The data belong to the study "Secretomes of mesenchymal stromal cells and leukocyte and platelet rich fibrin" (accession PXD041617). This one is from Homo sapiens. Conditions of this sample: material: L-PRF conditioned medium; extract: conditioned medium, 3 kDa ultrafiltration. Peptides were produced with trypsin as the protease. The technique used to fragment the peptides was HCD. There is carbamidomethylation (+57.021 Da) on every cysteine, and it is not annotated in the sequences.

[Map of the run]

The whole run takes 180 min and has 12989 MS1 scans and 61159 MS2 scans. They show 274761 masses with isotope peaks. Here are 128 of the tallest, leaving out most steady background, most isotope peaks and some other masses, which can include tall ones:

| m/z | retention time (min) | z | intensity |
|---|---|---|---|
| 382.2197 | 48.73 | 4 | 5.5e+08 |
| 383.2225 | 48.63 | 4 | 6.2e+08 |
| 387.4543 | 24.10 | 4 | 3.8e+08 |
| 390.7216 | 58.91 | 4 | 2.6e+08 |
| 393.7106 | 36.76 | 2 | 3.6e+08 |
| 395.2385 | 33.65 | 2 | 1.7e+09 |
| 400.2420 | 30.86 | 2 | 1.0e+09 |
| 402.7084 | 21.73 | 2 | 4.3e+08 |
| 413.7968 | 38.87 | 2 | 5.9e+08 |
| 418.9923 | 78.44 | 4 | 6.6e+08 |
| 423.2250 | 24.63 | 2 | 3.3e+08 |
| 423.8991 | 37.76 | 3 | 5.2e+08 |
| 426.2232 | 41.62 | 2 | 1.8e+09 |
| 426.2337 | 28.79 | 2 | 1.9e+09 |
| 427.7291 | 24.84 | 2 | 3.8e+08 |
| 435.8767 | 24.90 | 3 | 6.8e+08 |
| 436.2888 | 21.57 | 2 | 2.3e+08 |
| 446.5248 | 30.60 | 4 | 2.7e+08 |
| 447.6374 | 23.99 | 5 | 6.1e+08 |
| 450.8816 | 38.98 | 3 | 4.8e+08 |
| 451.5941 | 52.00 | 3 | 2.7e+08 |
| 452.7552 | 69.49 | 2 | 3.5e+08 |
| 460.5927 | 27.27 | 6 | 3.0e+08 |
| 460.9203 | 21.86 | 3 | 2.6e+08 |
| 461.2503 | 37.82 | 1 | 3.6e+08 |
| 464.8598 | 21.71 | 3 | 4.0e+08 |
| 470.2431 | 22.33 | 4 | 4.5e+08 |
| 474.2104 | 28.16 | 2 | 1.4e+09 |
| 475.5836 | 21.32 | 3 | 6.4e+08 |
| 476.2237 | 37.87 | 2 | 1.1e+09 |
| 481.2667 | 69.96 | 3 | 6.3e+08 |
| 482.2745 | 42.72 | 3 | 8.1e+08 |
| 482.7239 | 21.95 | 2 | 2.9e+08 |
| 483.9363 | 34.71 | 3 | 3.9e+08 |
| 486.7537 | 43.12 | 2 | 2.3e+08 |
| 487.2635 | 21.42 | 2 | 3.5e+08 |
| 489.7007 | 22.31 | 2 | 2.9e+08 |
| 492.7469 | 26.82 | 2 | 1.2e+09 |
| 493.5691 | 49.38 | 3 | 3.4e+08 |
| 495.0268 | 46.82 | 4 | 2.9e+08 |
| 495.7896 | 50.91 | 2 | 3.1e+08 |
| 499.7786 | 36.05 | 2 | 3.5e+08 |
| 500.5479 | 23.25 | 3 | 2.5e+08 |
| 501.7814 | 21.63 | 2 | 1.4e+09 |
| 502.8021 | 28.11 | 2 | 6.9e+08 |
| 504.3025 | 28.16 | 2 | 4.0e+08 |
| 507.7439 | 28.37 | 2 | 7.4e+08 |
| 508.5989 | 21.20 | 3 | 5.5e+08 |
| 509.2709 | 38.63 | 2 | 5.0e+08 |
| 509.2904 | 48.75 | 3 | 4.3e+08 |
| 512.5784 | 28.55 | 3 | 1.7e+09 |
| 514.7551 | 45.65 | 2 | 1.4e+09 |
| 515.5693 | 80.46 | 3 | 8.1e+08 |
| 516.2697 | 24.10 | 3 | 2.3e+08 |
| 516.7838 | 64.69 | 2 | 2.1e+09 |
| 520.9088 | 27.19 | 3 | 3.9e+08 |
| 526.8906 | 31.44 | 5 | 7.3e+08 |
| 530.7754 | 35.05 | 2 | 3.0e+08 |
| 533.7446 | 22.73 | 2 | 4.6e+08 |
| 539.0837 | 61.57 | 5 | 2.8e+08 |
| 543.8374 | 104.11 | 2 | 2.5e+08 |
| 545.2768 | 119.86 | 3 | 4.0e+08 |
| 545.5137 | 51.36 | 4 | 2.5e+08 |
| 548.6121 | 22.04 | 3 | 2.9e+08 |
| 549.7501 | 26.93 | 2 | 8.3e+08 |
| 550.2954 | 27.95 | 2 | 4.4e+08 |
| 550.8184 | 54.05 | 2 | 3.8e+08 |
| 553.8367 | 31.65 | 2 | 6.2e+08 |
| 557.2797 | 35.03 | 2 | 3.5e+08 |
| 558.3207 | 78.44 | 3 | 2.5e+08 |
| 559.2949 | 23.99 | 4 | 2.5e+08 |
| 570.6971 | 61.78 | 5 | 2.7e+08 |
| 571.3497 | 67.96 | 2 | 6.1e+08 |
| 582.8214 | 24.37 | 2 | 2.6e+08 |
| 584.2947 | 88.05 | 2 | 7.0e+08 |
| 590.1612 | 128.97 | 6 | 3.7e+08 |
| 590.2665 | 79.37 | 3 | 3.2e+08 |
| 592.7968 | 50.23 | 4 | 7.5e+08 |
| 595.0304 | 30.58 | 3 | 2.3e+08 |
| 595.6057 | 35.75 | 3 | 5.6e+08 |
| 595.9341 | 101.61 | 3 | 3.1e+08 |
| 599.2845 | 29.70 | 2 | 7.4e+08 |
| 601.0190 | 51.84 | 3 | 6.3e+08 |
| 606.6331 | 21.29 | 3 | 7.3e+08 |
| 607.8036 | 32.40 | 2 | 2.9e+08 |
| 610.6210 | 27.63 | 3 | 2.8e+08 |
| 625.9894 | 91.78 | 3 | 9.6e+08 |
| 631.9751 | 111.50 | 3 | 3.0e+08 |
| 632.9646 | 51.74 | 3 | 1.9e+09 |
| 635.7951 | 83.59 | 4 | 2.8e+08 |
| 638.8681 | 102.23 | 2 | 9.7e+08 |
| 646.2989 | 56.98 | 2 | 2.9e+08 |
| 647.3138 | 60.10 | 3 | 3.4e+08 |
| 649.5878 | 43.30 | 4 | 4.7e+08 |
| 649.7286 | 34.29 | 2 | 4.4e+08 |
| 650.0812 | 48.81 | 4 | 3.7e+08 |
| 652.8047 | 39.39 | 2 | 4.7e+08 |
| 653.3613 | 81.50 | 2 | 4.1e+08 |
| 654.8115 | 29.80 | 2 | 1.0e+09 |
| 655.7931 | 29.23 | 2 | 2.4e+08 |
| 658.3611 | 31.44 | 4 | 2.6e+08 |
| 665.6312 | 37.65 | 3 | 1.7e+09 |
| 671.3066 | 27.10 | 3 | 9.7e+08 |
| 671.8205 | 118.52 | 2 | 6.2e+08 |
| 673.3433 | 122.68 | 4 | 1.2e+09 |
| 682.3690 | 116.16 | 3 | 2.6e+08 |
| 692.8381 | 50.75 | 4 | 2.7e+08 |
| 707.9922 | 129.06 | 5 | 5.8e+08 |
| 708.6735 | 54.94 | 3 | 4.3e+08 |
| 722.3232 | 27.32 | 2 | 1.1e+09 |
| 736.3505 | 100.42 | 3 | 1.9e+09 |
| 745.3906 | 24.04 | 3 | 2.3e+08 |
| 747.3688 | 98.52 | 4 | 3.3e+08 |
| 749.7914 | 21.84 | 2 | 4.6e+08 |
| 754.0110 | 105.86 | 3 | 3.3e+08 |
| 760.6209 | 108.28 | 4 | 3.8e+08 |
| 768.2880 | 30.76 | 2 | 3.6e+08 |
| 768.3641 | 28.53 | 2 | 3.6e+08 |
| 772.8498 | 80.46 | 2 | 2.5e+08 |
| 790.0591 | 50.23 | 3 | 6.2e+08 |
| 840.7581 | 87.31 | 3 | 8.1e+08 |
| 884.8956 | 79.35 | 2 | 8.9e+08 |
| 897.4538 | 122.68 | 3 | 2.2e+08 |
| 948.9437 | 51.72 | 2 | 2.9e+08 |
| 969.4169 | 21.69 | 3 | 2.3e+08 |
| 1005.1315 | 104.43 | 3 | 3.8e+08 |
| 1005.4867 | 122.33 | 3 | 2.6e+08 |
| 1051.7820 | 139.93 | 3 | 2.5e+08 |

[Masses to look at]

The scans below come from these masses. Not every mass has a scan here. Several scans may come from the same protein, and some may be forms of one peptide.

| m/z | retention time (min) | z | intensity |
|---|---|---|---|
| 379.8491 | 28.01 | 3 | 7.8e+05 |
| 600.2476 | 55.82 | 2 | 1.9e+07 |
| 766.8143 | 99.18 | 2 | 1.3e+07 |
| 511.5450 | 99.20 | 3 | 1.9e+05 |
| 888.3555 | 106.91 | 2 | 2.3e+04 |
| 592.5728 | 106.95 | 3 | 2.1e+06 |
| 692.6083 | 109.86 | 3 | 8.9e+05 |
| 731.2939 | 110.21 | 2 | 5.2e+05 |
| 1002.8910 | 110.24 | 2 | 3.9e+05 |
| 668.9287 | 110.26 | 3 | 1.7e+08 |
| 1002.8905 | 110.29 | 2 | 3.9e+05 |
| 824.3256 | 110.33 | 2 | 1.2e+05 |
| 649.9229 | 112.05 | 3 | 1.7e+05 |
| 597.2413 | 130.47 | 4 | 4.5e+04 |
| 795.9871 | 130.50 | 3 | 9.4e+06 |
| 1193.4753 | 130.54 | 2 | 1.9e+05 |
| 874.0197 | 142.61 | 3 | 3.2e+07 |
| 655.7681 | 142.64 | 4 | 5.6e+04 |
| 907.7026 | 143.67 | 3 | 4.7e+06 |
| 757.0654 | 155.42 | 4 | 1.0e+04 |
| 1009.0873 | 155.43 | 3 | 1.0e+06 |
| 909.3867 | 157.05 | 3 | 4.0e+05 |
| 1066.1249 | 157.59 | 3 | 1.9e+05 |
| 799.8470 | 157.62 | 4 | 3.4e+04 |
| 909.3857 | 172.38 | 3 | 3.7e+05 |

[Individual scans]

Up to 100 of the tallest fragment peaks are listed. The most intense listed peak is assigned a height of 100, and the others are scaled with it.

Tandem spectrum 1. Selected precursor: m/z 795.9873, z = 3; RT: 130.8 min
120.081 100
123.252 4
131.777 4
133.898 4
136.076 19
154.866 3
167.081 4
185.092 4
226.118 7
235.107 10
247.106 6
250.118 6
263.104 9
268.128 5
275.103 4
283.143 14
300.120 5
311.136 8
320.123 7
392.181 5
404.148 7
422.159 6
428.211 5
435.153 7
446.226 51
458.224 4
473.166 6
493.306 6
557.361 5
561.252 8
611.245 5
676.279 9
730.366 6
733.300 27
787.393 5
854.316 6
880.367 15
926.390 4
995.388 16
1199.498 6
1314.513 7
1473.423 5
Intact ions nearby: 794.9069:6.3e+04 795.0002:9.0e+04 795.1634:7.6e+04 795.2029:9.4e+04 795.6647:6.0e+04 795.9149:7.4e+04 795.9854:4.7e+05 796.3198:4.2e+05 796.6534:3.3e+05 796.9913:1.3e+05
Possible sequences: {"YFAGGDAGDAFDGFDFGDDPSDK": "almost certain"}
Peak annotations: immonium F 120.08; immonium Y 136.08; internal PS-18 167.08; internal PS 185.09; internal FD-28 235.11; internal FD 263.10; a2 283.14; internal DPS 300.12; b2 311.14; internal FDG 320.12; y4-18 428.21; internal DGFD 435.15; y4 446.23; y5 561.25; b6 611.25; y6 676.28; y7 733.30; y8 880.37; y9 995.39; y11 1199.50; y12 1314.51

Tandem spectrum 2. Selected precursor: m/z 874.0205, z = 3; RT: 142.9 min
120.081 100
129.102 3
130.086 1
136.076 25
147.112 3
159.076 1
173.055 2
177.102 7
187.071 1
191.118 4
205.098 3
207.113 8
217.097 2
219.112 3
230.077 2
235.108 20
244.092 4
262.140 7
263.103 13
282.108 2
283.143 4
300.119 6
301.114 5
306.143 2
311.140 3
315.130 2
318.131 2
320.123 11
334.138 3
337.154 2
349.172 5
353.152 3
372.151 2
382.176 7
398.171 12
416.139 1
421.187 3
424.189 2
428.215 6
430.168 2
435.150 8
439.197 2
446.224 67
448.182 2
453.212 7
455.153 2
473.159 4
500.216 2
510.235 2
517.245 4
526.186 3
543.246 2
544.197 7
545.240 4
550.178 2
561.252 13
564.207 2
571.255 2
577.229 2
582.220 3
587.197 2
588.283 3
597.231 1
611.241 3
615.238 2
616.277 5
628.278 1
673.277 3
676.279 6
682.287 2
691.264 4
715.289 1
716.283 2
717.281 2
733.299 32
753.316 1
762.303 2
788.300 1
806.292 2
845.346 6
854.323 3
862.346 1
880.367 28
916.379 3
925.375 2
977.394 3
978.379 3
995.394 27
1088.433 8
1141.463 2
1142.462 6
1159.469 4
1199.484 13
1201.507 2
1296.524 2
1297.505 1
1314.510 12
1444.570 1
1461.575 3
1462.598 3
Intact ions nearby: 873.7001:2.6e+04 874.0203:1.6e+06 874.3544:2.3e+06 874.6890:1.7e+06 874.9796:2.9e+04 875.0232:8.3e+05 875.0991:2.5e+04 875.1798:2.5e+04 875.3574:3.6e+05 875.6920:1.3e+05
Relative to scan 1, the neutral mass is about 234.10 Da heavier. Shared peaks include that scan's y4, y5, y6, y7, y8, y9, y11 and y12. Shifted by that mass: that scan's b2 to 545.24 (b4 here), b6 to 845.35 (b8 here).
Possible sequences: {"YAYFAGGDAGDAFDGFDFGDDPSDK": "almost certain"}
Peak annotations: immonium F 120.08; y1-18 129.10; y1-17 130.09; immonium Y 136.08; y1 147.11; internal DA-28 159.08; internal GD 173.06; internal GF-28 177.10; internal DA 187.07; internal FA-28 191.12; internal GF 205.10; a2 207.11; b2-18 217.10; internal FA 219.11; internal GGD 230.08; b2 235.11; internal GDA 244.09; y2 262.14; internal FD 263.10; internal DPS-18 282.11; internal YF-28 283.14; internal DPS 300.12; internal AGGD 301.11; internal YF 311.14; internal AGDA 315.13; internal FDG 320.12; internal DAF 334.14; y3 349.17; internal AYF 382.18; b3 398.17; y4-18 428.22; internal DGFD 435.15; internal YFAG 439.20; y4 446.22; internal AYFA 453.21; a4 517.25; y5-18 543.25; b4 545.24; y5 561.25; a5 588.28; b5 616.28; y6 676.28; y7-18 715.29; y7 733.30; b8 845.35; y8 880.37; b9 916.38; y9 995.39; b11 1088.43; b12-18 1141.46; y10 1142.46; b12 1159.47; y11 1199.48; y12 1314.51; y13 1461.58

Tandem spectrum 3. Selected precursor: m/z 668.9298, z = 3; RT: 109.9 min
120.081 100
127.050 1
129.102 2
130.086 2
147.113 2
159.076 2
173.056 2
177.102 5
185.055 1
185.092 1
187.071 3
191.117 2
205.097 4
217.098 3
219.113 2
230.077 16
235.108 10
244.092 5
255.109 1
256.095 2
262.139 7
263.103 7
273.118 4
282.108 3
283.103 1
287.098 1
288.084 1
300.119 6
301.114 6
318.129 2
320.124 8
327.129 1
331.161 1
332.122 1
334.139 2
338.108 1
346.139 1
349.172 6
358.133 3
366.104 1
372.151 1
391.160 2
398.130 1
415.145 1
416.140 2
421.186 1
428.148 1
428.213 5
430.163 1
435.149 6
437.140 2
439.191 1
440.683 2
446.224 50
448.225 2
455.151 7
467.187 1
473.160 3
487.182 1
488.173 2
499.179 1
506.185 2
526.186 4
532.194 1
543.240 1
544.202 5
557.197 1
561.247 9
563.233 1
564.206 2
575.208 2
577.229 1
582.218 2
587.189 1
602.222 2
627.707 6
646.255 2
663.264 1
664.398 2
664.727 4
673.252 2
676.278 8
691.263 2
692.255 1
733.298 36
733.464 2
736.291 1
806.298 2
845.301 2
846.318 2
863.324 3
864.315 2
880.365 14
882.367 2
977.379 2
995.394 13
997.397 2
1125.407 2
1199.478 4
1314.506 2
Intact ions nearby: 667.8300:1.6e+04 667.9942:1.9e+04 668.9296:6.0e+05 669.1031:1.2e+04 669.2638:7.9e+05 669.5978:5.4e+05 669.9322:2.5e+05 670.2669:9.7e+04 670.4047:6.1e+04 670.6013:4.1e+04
Compared with scan 1, the neutral mass is about 381.17 Da lighter. Shared peaks include scan 1's y4, y5, y6, y7, y8, y9, y11 and y12. Moved by the same mass: scan 1's b6 to 230.08 (b3 here).
Possible sequences: {"GGDAGDAFDGFDFGDDPSDK": "almost certain"}
Peak annotations: immonium F 120.08; y1-18 129.10; y1-17 130.09; y1 147.11; internal DA-28 159.08; internal GD 173.06; internal GF-28 177.10; internal PS 185.09; internal DA 187.07; internal AF-28 191.12; internal GF 205.10; internal AF 219.11; b3 230.08; internal FD-28 235.11; internal GDA 244.09; y2 262.14; internal FD 263.10; a4 273.12; internal DPS-18 282.11; b4-18 283.10; internal GDD 288.08; internal DPS 300.12; b4 301.11; internal FDG 320.12; y3-18 331.16; internal DAF 334.14; y3 349.17; b5 358.13; internal GDAF 391.16; internal DDPS 415.15; y4-18 428.21; internal DGFD 435.15; y8^2+ 440.68; y4 446.22; b6-18 455.15; b6 473.16; b7-18 526.19; y5-18 543.24; b7 544.20; y5 561.25; b8-18 673.25; y6 676.28; b8 691.26; y7 733.30; b9 806.30; b10-18 845.30; b10 863.32; y8 880.37; y9-18 977.38; y9 995.39; b12 1125.41; y11 1199.48; y12 1314.51

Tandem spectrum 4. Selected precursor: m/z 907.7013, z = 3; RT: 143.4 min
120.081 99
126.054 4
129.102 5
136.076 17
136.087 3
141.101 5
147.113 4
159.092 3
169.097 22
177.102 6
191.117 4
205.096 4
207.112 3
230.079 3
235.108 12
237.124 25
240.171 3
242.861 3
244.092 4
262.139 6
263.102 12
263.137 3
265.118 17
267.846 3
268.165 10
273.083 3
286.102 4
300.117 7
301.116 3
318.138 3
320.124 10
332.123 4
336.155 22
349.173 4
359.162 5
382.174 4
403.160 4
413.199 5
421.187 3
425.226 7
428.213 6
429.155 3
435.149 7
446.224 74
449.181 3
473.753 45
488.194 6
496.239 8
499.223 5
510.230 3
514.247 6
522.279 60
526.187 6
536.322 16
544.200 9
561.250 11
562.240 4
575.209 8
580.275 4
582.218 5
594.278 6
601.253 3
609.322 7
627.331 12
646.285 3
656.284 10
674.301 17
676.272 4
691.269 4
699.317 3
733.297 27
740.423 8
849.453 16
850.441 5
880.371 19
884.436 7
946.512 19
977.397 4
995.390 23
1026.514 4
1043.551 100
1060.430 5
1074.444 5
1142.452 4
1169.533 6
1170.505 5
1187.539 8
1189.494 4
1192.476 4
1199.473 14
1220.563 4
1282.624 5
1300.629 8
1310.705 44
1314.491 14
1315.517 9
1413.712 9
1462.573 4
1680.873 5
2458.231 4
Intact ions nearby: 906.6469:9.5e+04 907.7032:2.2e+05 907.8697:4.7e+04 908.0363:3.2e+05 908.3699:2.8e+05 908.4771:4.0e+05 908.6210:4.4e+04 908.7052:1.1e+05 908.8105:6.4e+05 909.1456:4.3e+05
Against scan 2, the neutral mass is about 101.04 Da heavier. Shared peaks include scan 2's y5, y6, y7, y8, y9, y10, y11 and y12. Shifted by that mass: that scan's b2 to 336.16 (b3 here), b3 to 499.22 (b4 here), b4 to 646.29 (b5 here), b11 to 1189.49 (b12 here).
Possible sequences: {"TYAYFAGGDAGDAFDGFDFGDDPSDK": "almost certain"}
Peak annotations: immonium F 120.08; y1-18 129.10; immonium Y 136.08; y1 147.11; internal GGD 230.08; a2 237.12; internal GDA 244.09; y2 262.14; b2 265.12; internal DPS 300.12; internal AGGD 301.12; internal FDG 320.12; b3 336.16; y3 349.17; internal AYF 382.17; y4-18 428.21; internal DGFD 435.15; y4 446.22; b4 499.22; y5 561.25; b5 646.29; y6 676.27; b6-18 699.32; y7 733.30; y8 880.37; y9-18 977.40; y9 995.39; b11 1074.44; y10 1142.45; b12 1189.49; y11 1199.47; y12 1314.49

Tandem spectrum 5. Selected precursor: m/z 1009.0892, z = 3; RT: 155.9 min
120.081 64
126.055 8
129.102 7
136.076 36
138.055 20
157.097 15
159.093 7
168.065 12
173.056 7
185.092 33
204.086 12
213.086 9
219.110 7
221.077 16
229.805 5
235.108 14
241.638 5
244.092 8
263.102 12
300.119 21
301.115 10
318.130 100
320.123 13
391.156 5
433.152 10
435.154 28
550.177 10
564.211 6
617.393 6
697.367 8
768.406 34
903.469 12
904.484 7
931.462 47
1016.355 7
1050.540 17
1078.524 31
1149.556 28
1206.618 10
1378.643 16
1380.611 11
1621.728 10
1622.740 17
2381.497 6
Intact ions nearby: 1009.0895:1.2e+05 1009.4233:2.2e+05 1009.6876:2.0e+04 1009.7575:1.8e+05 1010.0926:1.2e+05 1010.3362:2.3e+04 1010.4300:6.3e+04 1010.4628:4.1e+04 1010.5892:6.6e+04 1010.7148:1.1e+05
Possible sequences: {"YRLTYAYFAGGDAGDAFDGFDFGDDPSD": "highly likely"}
Peak annotations: immonium F 120.08; immonium Y 136.08; internal PS-28 157.10; internal GD 173.06; internal PS 185.09; internal DP 213.09; y2 221.08; internal YA 235.11; internal GDA 244.09; internal FD 263.10; y3-18 300.12; internal AGGD 301.12; y3 318.13; internal FDG 320.12; y4 433.15; internal DGFD 435.15; b5 697.37; b6 768.41; a7 903.47; b7 931.46; a8 1050.54; b8 1078.52; b12 1378.64; b15 1621.73; b15 M+1 1622.74

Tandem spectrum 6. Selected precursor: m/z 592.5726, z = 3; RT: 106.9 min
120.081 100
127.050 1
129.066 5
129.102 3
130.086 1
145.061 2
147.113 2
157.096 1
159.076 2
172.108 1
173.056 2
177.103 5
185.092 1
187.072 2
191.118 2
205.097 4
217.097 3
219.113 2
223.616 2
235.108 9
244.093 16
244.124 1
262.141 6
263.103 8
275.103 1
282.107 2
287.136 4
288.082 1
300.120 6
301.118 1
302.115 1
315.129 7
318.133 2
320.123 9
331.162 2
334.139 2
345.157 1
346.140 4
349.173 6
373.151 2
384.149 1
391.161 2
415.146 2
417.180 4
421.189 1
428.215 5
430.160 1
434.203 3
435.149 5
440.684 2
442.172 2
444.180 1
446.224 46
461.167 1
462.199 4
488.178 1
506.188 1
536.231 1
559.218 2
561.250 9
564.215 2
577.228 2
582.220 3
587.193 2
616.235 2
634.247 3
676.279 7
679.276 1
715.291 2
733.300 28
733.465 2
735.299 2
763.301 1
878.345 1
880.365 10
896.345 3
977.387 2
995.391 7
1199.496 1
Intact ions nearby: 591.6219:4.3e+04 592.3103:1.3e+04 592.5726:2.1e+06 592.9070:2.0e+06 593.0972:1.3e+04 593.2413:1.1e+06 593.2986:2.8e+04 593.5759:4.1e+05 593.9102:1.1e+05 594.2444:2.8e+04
Against scan 3, this peptide measures about 229.07 Da lighter. Recurring here: scan 3's y4, y5, y6, y7, y8, y8^2+, y9 and y11. Shifted by that mass: that scan's b5 to 129.07 (b2 here), b6 to 244.09 (b3 here), b7 to 315.13 (b4 here), b8 to 462.20 (b5 here), b9 to 577.23 (b6 here).
Possible sequences: {"AGDAFDGFDFGDDPSDK": "almost certain"}
Peak annotations: immonium F 120.08; b2 129.07; y1-18 129.10; y1-17 130.09; internal GD-28 145.06; y1 147.11; internal PS-28 157.10; internal DA-28 159.08; internal GD 173.06; internal GF-28 177.10; internal PS 185.09; internal DA 187.07; internal AF-28 191.12; internal GF 205.10; internal AF 219.11; y4^2+ 223.62; internal FD-28 235.11; b3 244.09; y2-18 244.12; y2 262.14; internal FD 263.10; internal DPS-18 282.11; a4 287.14; internal GDD 288.08; internal DPS 300.12; b4 315.13; internal FDG 320.12; y3-18 331.16; internal DAF 334.14; y3 349.17; internal GDAF 391.16; internal DDPS 415.15; y4-18 428.22; a5 434.20; internal DGFD 435.15; y8^2+ 440.68; y4 446.22; b5 462.20; b6-18 559.22; y5 561.25; b6 577.23; b7-18 616.24; b7 634.25; y6 676.28; y7-18 715.29; y7 733.30; b8-18 763.30; y8 880.37; b9 896.35; y9-18 977.39; y9 995.39; y11 1199.50

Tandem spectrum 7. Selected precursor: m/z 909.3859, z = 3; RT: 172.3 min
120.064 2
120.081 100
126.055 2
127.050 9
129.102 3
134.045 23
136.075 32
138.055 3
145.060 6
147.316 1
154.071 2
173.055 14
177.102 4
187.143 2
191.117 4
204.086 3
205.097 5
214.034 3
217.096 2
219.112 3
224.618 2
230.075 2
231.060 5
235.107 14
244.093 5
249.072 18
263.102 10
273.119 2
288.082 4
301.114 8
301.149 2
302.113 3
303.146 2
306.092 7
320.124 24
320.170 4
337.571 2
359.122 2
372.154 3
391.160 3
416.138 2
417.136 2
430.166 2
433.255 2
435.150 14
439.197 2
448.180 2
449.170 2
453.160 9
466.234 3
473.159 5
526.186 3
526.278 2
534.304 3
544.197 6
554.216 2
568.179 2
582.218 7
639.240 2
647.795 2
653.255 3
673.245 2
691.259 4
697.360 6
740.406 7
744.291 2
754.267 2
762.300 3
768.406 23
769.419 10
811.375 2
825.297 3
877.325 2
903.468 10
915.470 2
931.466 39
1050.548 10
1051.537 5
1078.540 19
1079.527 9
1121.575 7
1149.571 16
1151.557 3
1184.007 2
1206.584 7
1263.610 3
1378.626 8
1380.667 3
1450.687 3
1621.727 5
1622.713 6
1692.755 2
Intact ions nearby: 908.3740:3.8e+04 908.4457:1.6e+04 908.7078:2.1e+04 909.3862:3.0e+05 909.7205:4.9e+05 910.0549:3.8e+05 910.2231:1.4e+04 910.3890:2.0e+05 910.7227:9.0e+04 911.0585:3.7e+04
Against scan 5, the neutral mass is about 299.11 Da lighter. Shared peaks include scan 5's b5, b6, b7, b8, b12 and b15. Moved by the same mass: that scan's y4 to 134.05 (y1 here).
Possible sequences: {"YRLTYAYFAGGDAGDAFDGFDFGDD": "almost certain"}
Peak annotations: immonium F 120.08; y1 134.05; immonium Y 136.08; internal GD-28 145.06; internal GD 173.06; internal GF-28 177.10; internal FA-28 191.12; internal GF 205.10; internal FA 219.11; internal GGD 230.08; y2-18 231.06; internal YA 235.11; internal GDA 244.09; y2 249.07; internal FD 263.10; y3-18 288.08; internal AGGD 301.11; b2-17 303.15; y3 306.09; internal FDG 320.12; b2 320.17; internal GDAF 391.16; b3 433.26; y4-18 435.15; internal YFAG 439.20; y4 453.16; b7^2+ 466.23; b4 534.30; y5 568.18; b5 697.36; a6 740.41; y7-18 754.27; b6 768.41; b15^2+ 811.38; a7 903.47; b7 931.47; b8 1078.54; a9 1121.58; b9 1149.57; b10 1206.58; b11 1263.61; b12 1378.63; b15 1621.73; b16 1692.76

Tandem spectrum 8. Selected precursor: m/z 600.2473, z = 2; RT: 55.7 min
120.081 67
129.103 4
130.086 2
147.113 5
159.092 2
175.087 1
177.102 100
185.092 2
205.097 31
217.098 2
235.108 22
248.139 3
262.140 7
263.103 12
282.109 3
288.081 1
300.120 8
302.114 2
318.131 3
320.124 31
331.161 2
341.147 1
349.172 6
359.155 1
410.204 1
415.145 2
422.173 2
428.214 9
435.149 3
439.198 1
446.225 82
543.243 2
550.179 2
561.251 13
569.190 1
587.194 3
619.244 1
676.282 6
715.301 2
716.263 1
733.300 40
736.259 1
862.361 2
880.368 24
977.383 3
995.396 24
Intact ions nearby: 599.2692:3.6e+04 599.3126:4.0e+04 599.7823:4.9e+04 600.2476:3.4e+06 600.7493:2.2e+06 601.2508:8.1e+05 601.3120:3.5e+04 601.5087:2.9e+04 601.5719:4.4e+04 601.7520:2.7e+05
Relative to scan 6, the neutral mass is about 576.22 Da lighter. The peaks in common include that scan's y2, y3, y4, y5, y6, y7, y8 and y9. Shifted by that mass: that scan's b9 to 320.12 (b3 here).
Possible sequences: {"GFDFGDDPSDK": "almost certain"}
Peak annotations: immonium F 120.08; y1-18 129.10; y1-17 130.09; y1 147.11; a2 177.10; internal PS 185.09; b2 205.10; internal FD-28 235.11; y2 262.14; internal FD 263.10; internal DPS-18 282.11; internal GDD 288.08; internal DPS 300.12; b3-18 302.11; b3 320.12; y3-18 331.16; y3 349.17; internal DDPS 415.15; y4-18 428.21; internal DFGD 435.15; y4 446.23; y5-18 543.24; y5 561.25; y6 676.28; y7 733.30; b7-18 736.26; y8-18 862.36; y8 880.37; y9-18 977.38; y9 995.40

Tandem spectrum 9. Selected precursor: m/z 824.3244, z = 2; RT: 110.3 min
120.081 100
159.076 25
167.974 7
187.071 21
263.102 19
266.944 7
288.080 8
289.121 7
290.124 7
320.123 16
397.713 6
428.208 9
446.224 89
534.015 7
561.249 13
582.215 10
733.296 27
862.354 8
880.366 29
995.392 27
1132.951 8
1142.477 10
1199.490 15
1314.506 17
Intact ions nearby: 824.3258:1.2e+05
Against scan 6, this peptide measures about 128.06 Da lighter. The peaks in common include that scan's y4, y5, y7, y8, y9 and y11. Moved by the same mass: that scan's b4 to 187.07 (b2 here).
Possible sequences: {"DAFDGFDFGDDPSDK": "almost certain"}
Peak annotations: immonium F 120.08; a2 159.08; b2 187.07; internal FD 263.10; internal GDD 288.08; internal FDG 320.12; y4-18 428.21; y4 446.22; y5 561.25; y7 733.30; y8-18 862.35; y8 880.37; y9 995.39; y10 1142.48; y11 1199.49; y12 1314.51

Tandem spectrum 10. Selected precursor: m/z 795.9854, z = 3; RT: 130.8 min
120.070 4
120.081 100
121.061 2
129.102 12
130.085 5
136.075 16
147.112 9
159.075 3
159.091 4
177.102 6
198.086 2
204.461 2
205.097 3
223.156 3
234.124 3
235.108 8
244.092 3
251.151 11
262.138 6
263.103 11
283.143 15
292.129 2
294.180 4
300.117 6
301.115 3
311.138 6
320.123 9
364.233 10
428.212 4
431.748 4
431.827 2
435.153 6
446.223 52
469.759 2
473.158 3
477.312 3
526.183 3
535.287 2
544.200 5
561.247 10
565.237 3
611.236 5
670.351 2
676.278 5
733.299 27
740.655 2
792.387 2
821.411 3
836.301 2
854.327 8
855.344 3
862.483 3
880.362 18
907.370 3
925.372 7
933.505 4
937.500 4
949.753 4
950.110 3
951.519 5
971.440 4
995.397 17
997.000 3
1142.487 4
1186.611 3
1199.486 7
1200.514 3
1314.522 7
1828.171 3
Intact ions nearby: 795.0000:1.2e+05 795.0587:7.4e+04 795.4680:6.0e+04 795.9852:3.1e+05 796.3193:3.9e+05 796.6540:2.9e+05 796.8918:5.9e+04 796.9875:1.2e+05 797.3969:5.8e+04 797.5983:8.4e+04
The same precursor as scan 1 and at about the same time. Shared peaks include scan 1's y4, y5, y6, y7, y8, y9, y11 and y12.
Possible sequences: {"YFAGGDAGDAFDGFDFGDDPSDK": "almost certain"}
Peak annotations: immonium F 120.08; y1-18 129.10; y1-17 130.09; immonium Y 136.08; y1 147.11; internal GF-28 177.10; internal GF 205.10; internal FD-28 235.11; internal GDA 244.09; y2 262.14; internal FD 263.10; a2 283.14; internal DPS 300.12; internal AGGD 301.12; b2 311.14; internal FDG 320.12; y4-18 428.21; y4 446.22; y5 561.25; b6 611.24; y6 676.28; y7 733.30; b9 854.33; y8 880.36; b10-18 907.37; b10 925.37; y9 995.40; y11 1199.49; y12 1314.52

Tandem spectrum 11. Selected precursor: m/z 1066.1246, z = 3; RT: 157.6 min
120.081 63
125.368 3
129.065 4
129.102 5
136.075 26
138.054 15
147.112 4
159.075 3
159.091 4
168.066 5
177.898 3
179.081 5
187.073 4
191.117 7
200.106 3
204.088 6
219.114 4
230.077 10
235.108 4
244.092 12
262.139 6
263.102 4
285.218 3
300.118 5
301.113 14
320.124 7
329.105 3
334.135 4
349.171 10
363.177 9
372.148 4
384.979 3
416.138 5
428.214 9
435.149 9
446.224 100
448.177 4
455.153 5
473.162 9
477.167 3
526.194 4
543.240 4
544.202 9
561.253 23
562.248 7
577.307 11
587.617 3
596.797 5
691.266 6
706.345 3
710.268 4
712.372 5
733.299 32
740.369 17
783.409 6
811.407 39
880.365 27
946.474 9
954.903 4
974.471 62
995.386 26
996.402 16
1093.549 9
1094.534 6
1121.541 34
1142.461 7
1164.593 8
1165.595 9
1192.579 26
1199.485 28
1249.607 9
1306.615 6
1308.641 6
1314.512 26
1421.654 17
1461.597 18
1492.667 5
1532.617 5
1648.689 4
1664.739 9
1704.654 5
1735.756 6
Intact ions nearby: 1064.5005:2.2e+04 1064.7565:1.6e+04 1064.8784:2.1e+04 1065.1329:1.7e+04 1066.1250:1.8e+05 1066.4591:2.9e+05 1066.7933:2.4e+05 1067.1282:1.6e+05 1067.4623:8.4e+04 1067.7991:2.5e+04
Compared with scan 4, this peptide measures about 475.27 Da heavier. Recurring here: scan 4's y4, y5, y7, y8, y9, y10, y11 and y12. Shifted by that mass: that scan's b3 to 811.41 (b6 here), b4 to 974.47 (b7 here), b5 to 1121.54 (b8 here), b12 to 1664.74 (b15 here).
Possible sequences: {"(carb)-YRLTYAYFAGGDAGDAFDGFDFGDDPSDK": "highly likely"}
Peak annotations: immonium F 120.08; internal AG 129.07; y1-18 129.10; immonium Y 136.08; y1 147.11; internal DA-28 159.08; a1 179.08; internal DA 187.07; internal FA-28 191.12; internal FA 219.11; internal GGD 230.08; internal YA 235.11; internal GDA 244.09; y2 262.14; internal FD 263.10; internal DPS 300.12; internal AGGD 301.11; internal FDG 320.12; y3 349.17; b2 363.18; y4-18 428.21; internal DGFD 435.15; y4 446.22; y5-18 543.24; y5 561.25; b4 577.31; b9^2+ 596.80; a5 712.37; y7 733.30; b5 740.37; a6 783.41; b6 811.41; y8 880.37; a7 946.47; b7 974.47; y9 995.39; a8 1093.55; b8 1121.54; y10 1142.46; b9 1192.58; y11 1199.49; b10 1249.61; b11 1306.62; y12 1314.51; b12 1421.65; y13 1461.60; b13 1492.67; y14 1532.62; b15 1664.74; y16 1704.65; b16 1735.76

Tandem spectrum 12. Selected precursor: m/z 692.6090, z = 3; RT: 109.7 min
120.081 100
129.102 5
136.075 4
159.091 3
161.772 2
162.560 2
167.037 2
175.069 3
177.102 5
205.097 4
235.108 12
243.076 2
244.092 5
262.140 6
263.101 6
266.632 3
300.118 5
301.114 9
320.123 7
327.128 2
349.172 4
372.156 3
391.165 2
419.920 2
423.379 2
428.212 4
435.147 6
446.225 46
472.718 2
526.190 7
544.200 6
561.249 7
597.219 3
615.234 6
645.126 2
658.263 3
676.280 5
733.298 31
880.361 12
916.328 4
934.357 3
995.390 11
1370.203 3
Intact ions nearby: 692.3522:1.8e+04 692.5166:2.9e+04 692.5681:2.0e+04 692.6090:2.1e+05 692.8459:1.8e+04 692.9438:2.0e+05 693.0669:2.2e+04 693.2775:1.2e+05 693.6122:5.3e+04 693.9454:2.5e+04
Relative to scan 3, this peptide measures about 71.04 Da heavier. The peaks in common include scan 3's y2, y3, y4, y5, y6, y7, y8 and y9. Moved by the same mass: scan 3's b3 to 301.11 (b4 here), b4 to 372.16 (b5 here), b6 to 544.20 (b7 here), b7 to 615.23 (b8 here), b10 to 934.36 (b11 here).
Possible sequences: {"AGGDAGDAFDGFDFGDDPSDK": "almost certain"}
Peak annotations: immonium F 120.08; y1-18 129.10; internal GF-28 177.10; internal GF 205.10; internal FD-28 235.11; internal GDA 244.09; y2 262.14; internal FD 263.10; internal DPS 300.12; b4 301.11; internal FDG 320.12; y3 349.17; b5 372.16; y4-18 428.21; y4 446.23; b7-18 526.19; b7 544.20; y5 561.25; b8-18 597.22; b8 615.23; y6-18 658.26; y6 676.28; y7 733.30; y8 880.36; b11 934.36; y9 995.39

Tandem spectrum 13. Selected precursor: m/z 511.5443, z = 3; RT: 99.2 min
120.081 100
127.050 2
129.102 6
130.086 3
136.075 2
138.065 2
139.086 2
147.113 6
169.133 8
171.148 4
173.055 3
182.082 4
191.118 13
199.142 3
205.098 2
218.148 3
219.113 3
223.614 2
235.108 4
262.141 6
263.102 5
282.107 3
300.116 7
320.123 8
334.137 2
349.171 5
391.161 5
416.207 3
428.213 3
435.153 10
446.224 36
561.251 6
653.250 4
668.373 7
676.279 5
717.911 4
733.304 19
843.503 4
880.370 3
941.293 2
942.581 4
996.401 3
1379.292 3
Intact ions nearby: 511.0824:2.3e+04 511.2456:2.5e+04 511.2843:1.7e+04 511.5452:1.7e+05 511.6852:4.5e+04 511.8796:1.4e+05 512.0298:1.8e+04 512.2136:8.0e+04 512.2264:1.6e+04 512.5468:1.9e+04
Against scan 9, this peptide measures about 115.02 Da lighter. Recurring here: that scan's y4, y5, y7 and y8.
Possible sequences: {"AFDGFDFGDDPSDK": "almost certain"}
Peak annotations: immonium F 120.08; y1-18 129.10; y1-17 130.09; y1 147.11; internal DG 173.06; a2 191.12; internal GF 205.10; b2 219.11; y4^2+ 223.61; internal FD-28 235.11; y2 262.14; internal FD 263.10; internal FDG 320.12; b3 334.14; y3 349.17; b4 391.16; y4-18 428.21; internal DGFD 435.15; y4 446.22; y5 561.25; b6 653.25; y6 676.28; y7 733.30; y8 880.37

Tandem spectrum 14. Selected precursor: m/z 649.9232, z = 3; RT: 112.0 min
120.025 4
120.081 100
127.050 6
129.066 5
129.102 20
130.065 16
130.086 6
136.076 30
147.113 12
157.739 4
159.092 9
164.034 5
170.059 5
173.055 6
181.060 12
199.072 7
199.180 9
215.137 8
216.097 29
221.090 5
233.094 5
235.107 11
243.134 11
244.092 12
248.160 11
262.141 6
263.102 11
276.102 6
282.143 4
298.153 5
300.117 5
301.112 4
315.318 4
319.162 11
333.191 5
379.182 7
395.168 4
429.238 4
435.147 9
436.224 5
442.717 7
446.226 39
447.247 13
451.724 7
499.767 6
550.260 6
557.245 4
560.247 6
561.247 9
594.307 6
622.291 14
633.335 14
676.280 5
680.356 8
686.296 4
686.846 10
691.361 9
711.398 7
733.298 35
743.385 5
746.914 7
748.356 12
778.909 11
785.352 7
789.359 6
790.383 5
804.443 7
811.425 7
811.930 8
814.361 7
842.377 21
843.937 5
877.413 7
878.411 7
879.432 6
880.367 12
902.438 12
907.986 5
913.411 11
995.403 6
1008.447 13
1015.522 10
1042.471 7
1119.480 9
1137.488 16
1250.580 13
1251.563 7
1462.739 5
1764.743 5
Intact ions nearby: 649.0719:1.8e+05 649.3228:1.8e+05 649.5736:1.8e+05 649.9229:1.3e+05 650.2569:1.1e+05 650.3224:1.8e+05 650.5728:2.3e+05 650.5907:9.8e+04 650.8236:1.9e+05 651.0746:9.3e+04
Relative to scan 3, this peptide measures about 57.02 Da lighter. Recurring here: that scan's y1, y2, y4, y5, y6, y7, y8 and y9. Shifted by that mass: that scan's b3 to 173.06 (b2 here), b4 to 244.09 (b3 here), b5 to 301.11 (b4 here).
Possible sequences: {"GDAGDAFDGFDFGDDPSDK": "almost certain"}
Peak annotations: immonium F 120.08; y1-18 129.10; y1-17 130.09; y1 147.11; b2 173.06; a3 216.10; b3 244.09; y2 262.14; internal DPS 300.12; b4 301.11; y4 446.23; y5 561.25; y6 676.28; y7 733.30; y8 880.37; y9 995.40

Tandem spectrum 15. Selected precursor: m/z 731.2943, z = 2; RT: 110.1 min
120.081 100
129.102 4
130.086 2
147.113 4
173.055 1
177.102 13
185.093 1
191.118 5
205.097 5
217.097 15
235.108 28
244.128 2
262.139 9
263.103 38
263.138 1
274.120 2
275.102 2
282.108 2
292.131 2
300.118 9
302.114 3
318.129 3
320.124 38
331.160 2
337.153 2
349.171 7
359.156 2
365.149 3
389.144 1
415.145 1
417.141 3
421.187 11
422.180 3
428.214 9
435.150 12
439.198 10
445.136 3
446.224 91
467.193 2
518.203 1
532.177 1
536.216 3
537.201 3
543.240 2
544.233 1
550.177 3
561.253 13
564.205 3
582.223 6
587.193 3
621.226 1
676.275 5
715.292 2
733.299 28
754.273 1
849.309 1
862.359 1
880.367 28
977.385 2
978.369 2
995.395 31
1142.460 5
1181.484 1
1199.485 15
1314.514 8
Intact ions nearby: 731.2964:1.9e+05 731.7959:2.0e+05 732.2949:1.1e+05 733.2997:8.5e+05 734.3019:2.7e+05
Relative to scan 13, this peptide measures about 71.04 Da lighter. Recurring here: that scan's y1, y2, y3, y4, y5, y6, y7 and y8. Shifted by that mass: scan 13's b3 to 263.10 (b2 here), b4 to 320.12 (b3 here), b6 to 582.22 (b5 here).
Possible sequences: {"FDGFDFGDDPSDK": "almost certain"}
Peak annotations: immonium F 120.08; y1-18 129.10; y1-17 130.09; y1 147.11; internal DG 173.06; internal GF-28 177.10; internal PS 185.09; internal GF 205.10; a2 235.11; y2-18 244.13; y2 262.14; b2 263.10; internal DPS-18 282.11; a3 292.13; internal DPS 300.12; b3-18 302.11; b3 320.12; y3-18 331.16; y3 349.17; internal DDPS 415.15; y4-18 428.21; internal DGFD 435.15; a4 439.20; y4 446.22; b4 467.19; y5-18 543.24; y5 561.25; b5-18 564.21; b5 582.22; y6 676.28; y7-18 715.29; y7 733.30; y8-18 862.36; y8 880.37; y9-18 977.39; y9-17 978.37; y9 995.40; y10 1142.46; y11-18 1181.48; y11 1199.49; y12 1314.51

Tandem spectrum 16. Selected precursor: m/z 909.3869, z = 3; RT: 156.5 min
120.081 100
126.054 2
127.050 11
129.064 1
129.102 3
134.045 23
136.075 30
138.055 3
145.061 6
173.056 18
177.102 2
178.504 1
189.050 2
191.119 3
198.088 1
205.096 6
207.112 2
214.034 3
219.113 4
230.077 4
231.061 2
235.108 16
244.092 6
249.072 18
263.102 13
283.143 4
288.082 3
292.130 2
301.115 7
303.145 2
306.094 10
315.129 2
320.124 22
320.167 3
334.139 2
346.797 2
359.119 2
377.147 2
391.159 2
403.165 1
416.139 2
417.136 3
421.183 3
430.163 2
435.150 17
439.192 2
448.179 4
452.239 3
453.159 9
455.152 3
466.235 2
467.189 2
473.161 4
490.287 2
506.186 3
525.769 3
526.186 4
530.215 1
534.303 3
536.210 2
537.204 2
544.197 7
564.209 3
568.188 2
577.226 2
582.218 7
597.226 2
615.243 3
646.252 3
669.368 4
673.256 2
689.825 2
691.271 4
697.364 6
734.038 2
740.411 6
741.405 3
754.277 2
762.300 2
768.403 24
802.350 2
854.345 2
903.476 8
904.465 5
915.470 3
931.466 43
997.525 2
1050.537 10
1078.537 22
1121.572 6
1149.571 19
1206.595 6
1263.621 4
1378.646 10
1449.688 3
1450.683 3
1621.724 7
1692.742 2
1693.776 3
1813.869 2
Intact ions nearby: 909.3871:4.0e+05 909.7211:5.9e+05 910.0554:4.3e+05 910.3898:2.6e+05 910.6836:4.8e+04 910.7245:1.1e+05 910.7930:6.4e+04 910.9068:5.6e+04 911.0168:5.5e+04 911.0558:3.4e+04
Same precursor as scan 7, but 16 min earlier. Recurring here: that scan's b11, b12, b15, y1, y2, y3, y4 and y5.
Possible sequences: {"YRLTYAYFAGGDAGDAFDGFDFGDD": "almost certain"}
Peak annotations: immonium F 120.08; internal AG 129.06; y1 134.05; immonium Y 136.08; internal GD-28 145.06; internal GD 173.06; internal GF-28 177.10; internal FA-28 191.12; internal GF 205.10; internal YA-28 207.11; internal FA 219.11; internal GGD 230.08; y2-18 231.06; internal YA 235.11; internal GDA 244.09; y2 249.07; internal FD 263.10; y3-18 288.08; internal AGGD 301.12; b2-17 303.15; y3 306.09; internal AGDA 315.13; internal FDG 320.12; b2 320.17; internal DAF 334.14; internal DAGD 359.12; internal GDAF 391.16; y4-18 435.15; y4 453.16; b7^2+ 466.24; internal FDGF 467.19; b4 534.30; y5 568.19; a5 669.37; b12^2+ 689.83; b5 697.36; a6 740.41; y7-18 754.28; b6 768.40; a7 903.48; b7 931.47; a8 1050.54; b8 1078.54; a9 1121.57; b9 1149.57; b10 1206.60; b11 1263.62; b12 1378.65; b13 1449.69; b13 M+1 1450.68; b15 1621.72

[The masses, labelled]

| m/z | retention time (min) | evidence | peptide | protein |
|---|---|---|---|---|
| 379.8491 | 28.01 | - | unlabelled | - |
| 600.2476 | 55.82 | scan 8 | GFDFGDDPSDK | FGG |
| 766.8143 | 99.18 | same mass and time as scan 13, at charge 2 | AFDGFDFGDDPSDK | FGG |
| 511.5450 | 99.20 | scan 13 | AFDGFDFGDDPSDK | FGG |
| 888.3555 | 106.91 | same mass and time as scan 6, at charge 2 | AGDAFDGFDFGDDPSDK | FGG |
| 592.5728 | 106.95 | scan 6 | AGDAFDGFDFGDDPSDK | FGG |
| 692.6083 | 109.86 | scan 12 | AGGDAGDAFDGFDFGDDPSDK | FGG |
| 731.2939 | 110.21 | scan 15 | FDGFDFGDDPSDK | FGG |
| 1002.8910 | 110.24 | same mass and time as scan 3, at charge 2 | GGDAGDAFDGFDFGDDPSDK | FGG |
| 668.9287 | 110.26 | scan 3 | GGDAGDAFDGFDFGDDPSDK | FGG |
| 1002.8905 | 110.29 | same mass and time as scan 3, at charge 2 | GGDAGDAFDGFDFGDDPSDK | FGG |
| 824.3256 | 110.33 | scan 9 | DAFDGFDFGDDPSDK | FGG |
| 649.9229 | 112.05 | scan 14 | GDAGDAFDGFDFGDDPSDK | FGG |
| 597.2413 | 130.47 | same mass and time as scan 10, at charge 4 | YFAGGDAGDAFDGFDFGDDPSDK | FGG |
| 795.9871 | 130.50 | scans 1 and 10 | YFAGGDAGDAFDGFDFGDDPSDK | FGG |
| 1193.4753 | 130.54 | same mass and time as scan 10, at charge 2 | YFAGGDAGDAFDGFDFGDDPSDK | FGG |
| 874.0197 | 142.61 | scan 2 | YAYFAGGDAGDAFDGFDFGDDPSDK | FGG |
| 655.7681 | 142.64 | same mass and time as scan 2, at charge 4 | YAYFAGGDAGDAFDGFDFGDDPSDK | FGG |
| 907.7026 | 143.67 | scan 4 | TYAYFAGGDAGDAFDGFDFGDDPSDK | FGG |
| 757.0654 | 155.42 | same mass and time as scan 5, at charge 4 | YRLTYAYFAGGDAGDAFDGFDFGDDPSD | FGG |
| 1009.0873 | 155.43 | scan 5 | YRLTYAYFAGGDAGDAFDGFDFGDDPSD | FGG |
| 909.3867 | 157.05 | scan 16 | YRLTYAYFAGGDAGDAFDGFDFGDD | FGG |
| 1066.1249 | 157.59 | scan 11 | (carb)-YRLTYAYFAGGDAGDAFDGFDFGDDPSDK | FGG |
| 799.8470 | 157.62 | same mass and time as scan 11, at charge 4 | (carb)-YRLTYAYFAGGDAGDAFDGFDFGDDPSDK | FGG |
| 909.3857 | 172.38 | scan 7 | YRLTYAYFAGGDAGDAFDGFDFGDD | FGG |

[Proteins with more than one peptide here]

- Scans 1, 2, 3, 4, 5, 6, 7, 8, 9, 10, 11, 12, 13, 14, 15 and 16: 14 peptides of Fibrinogen gamma chain (FGG, P02679). These scans cover residues 300-328 of its 453 residues.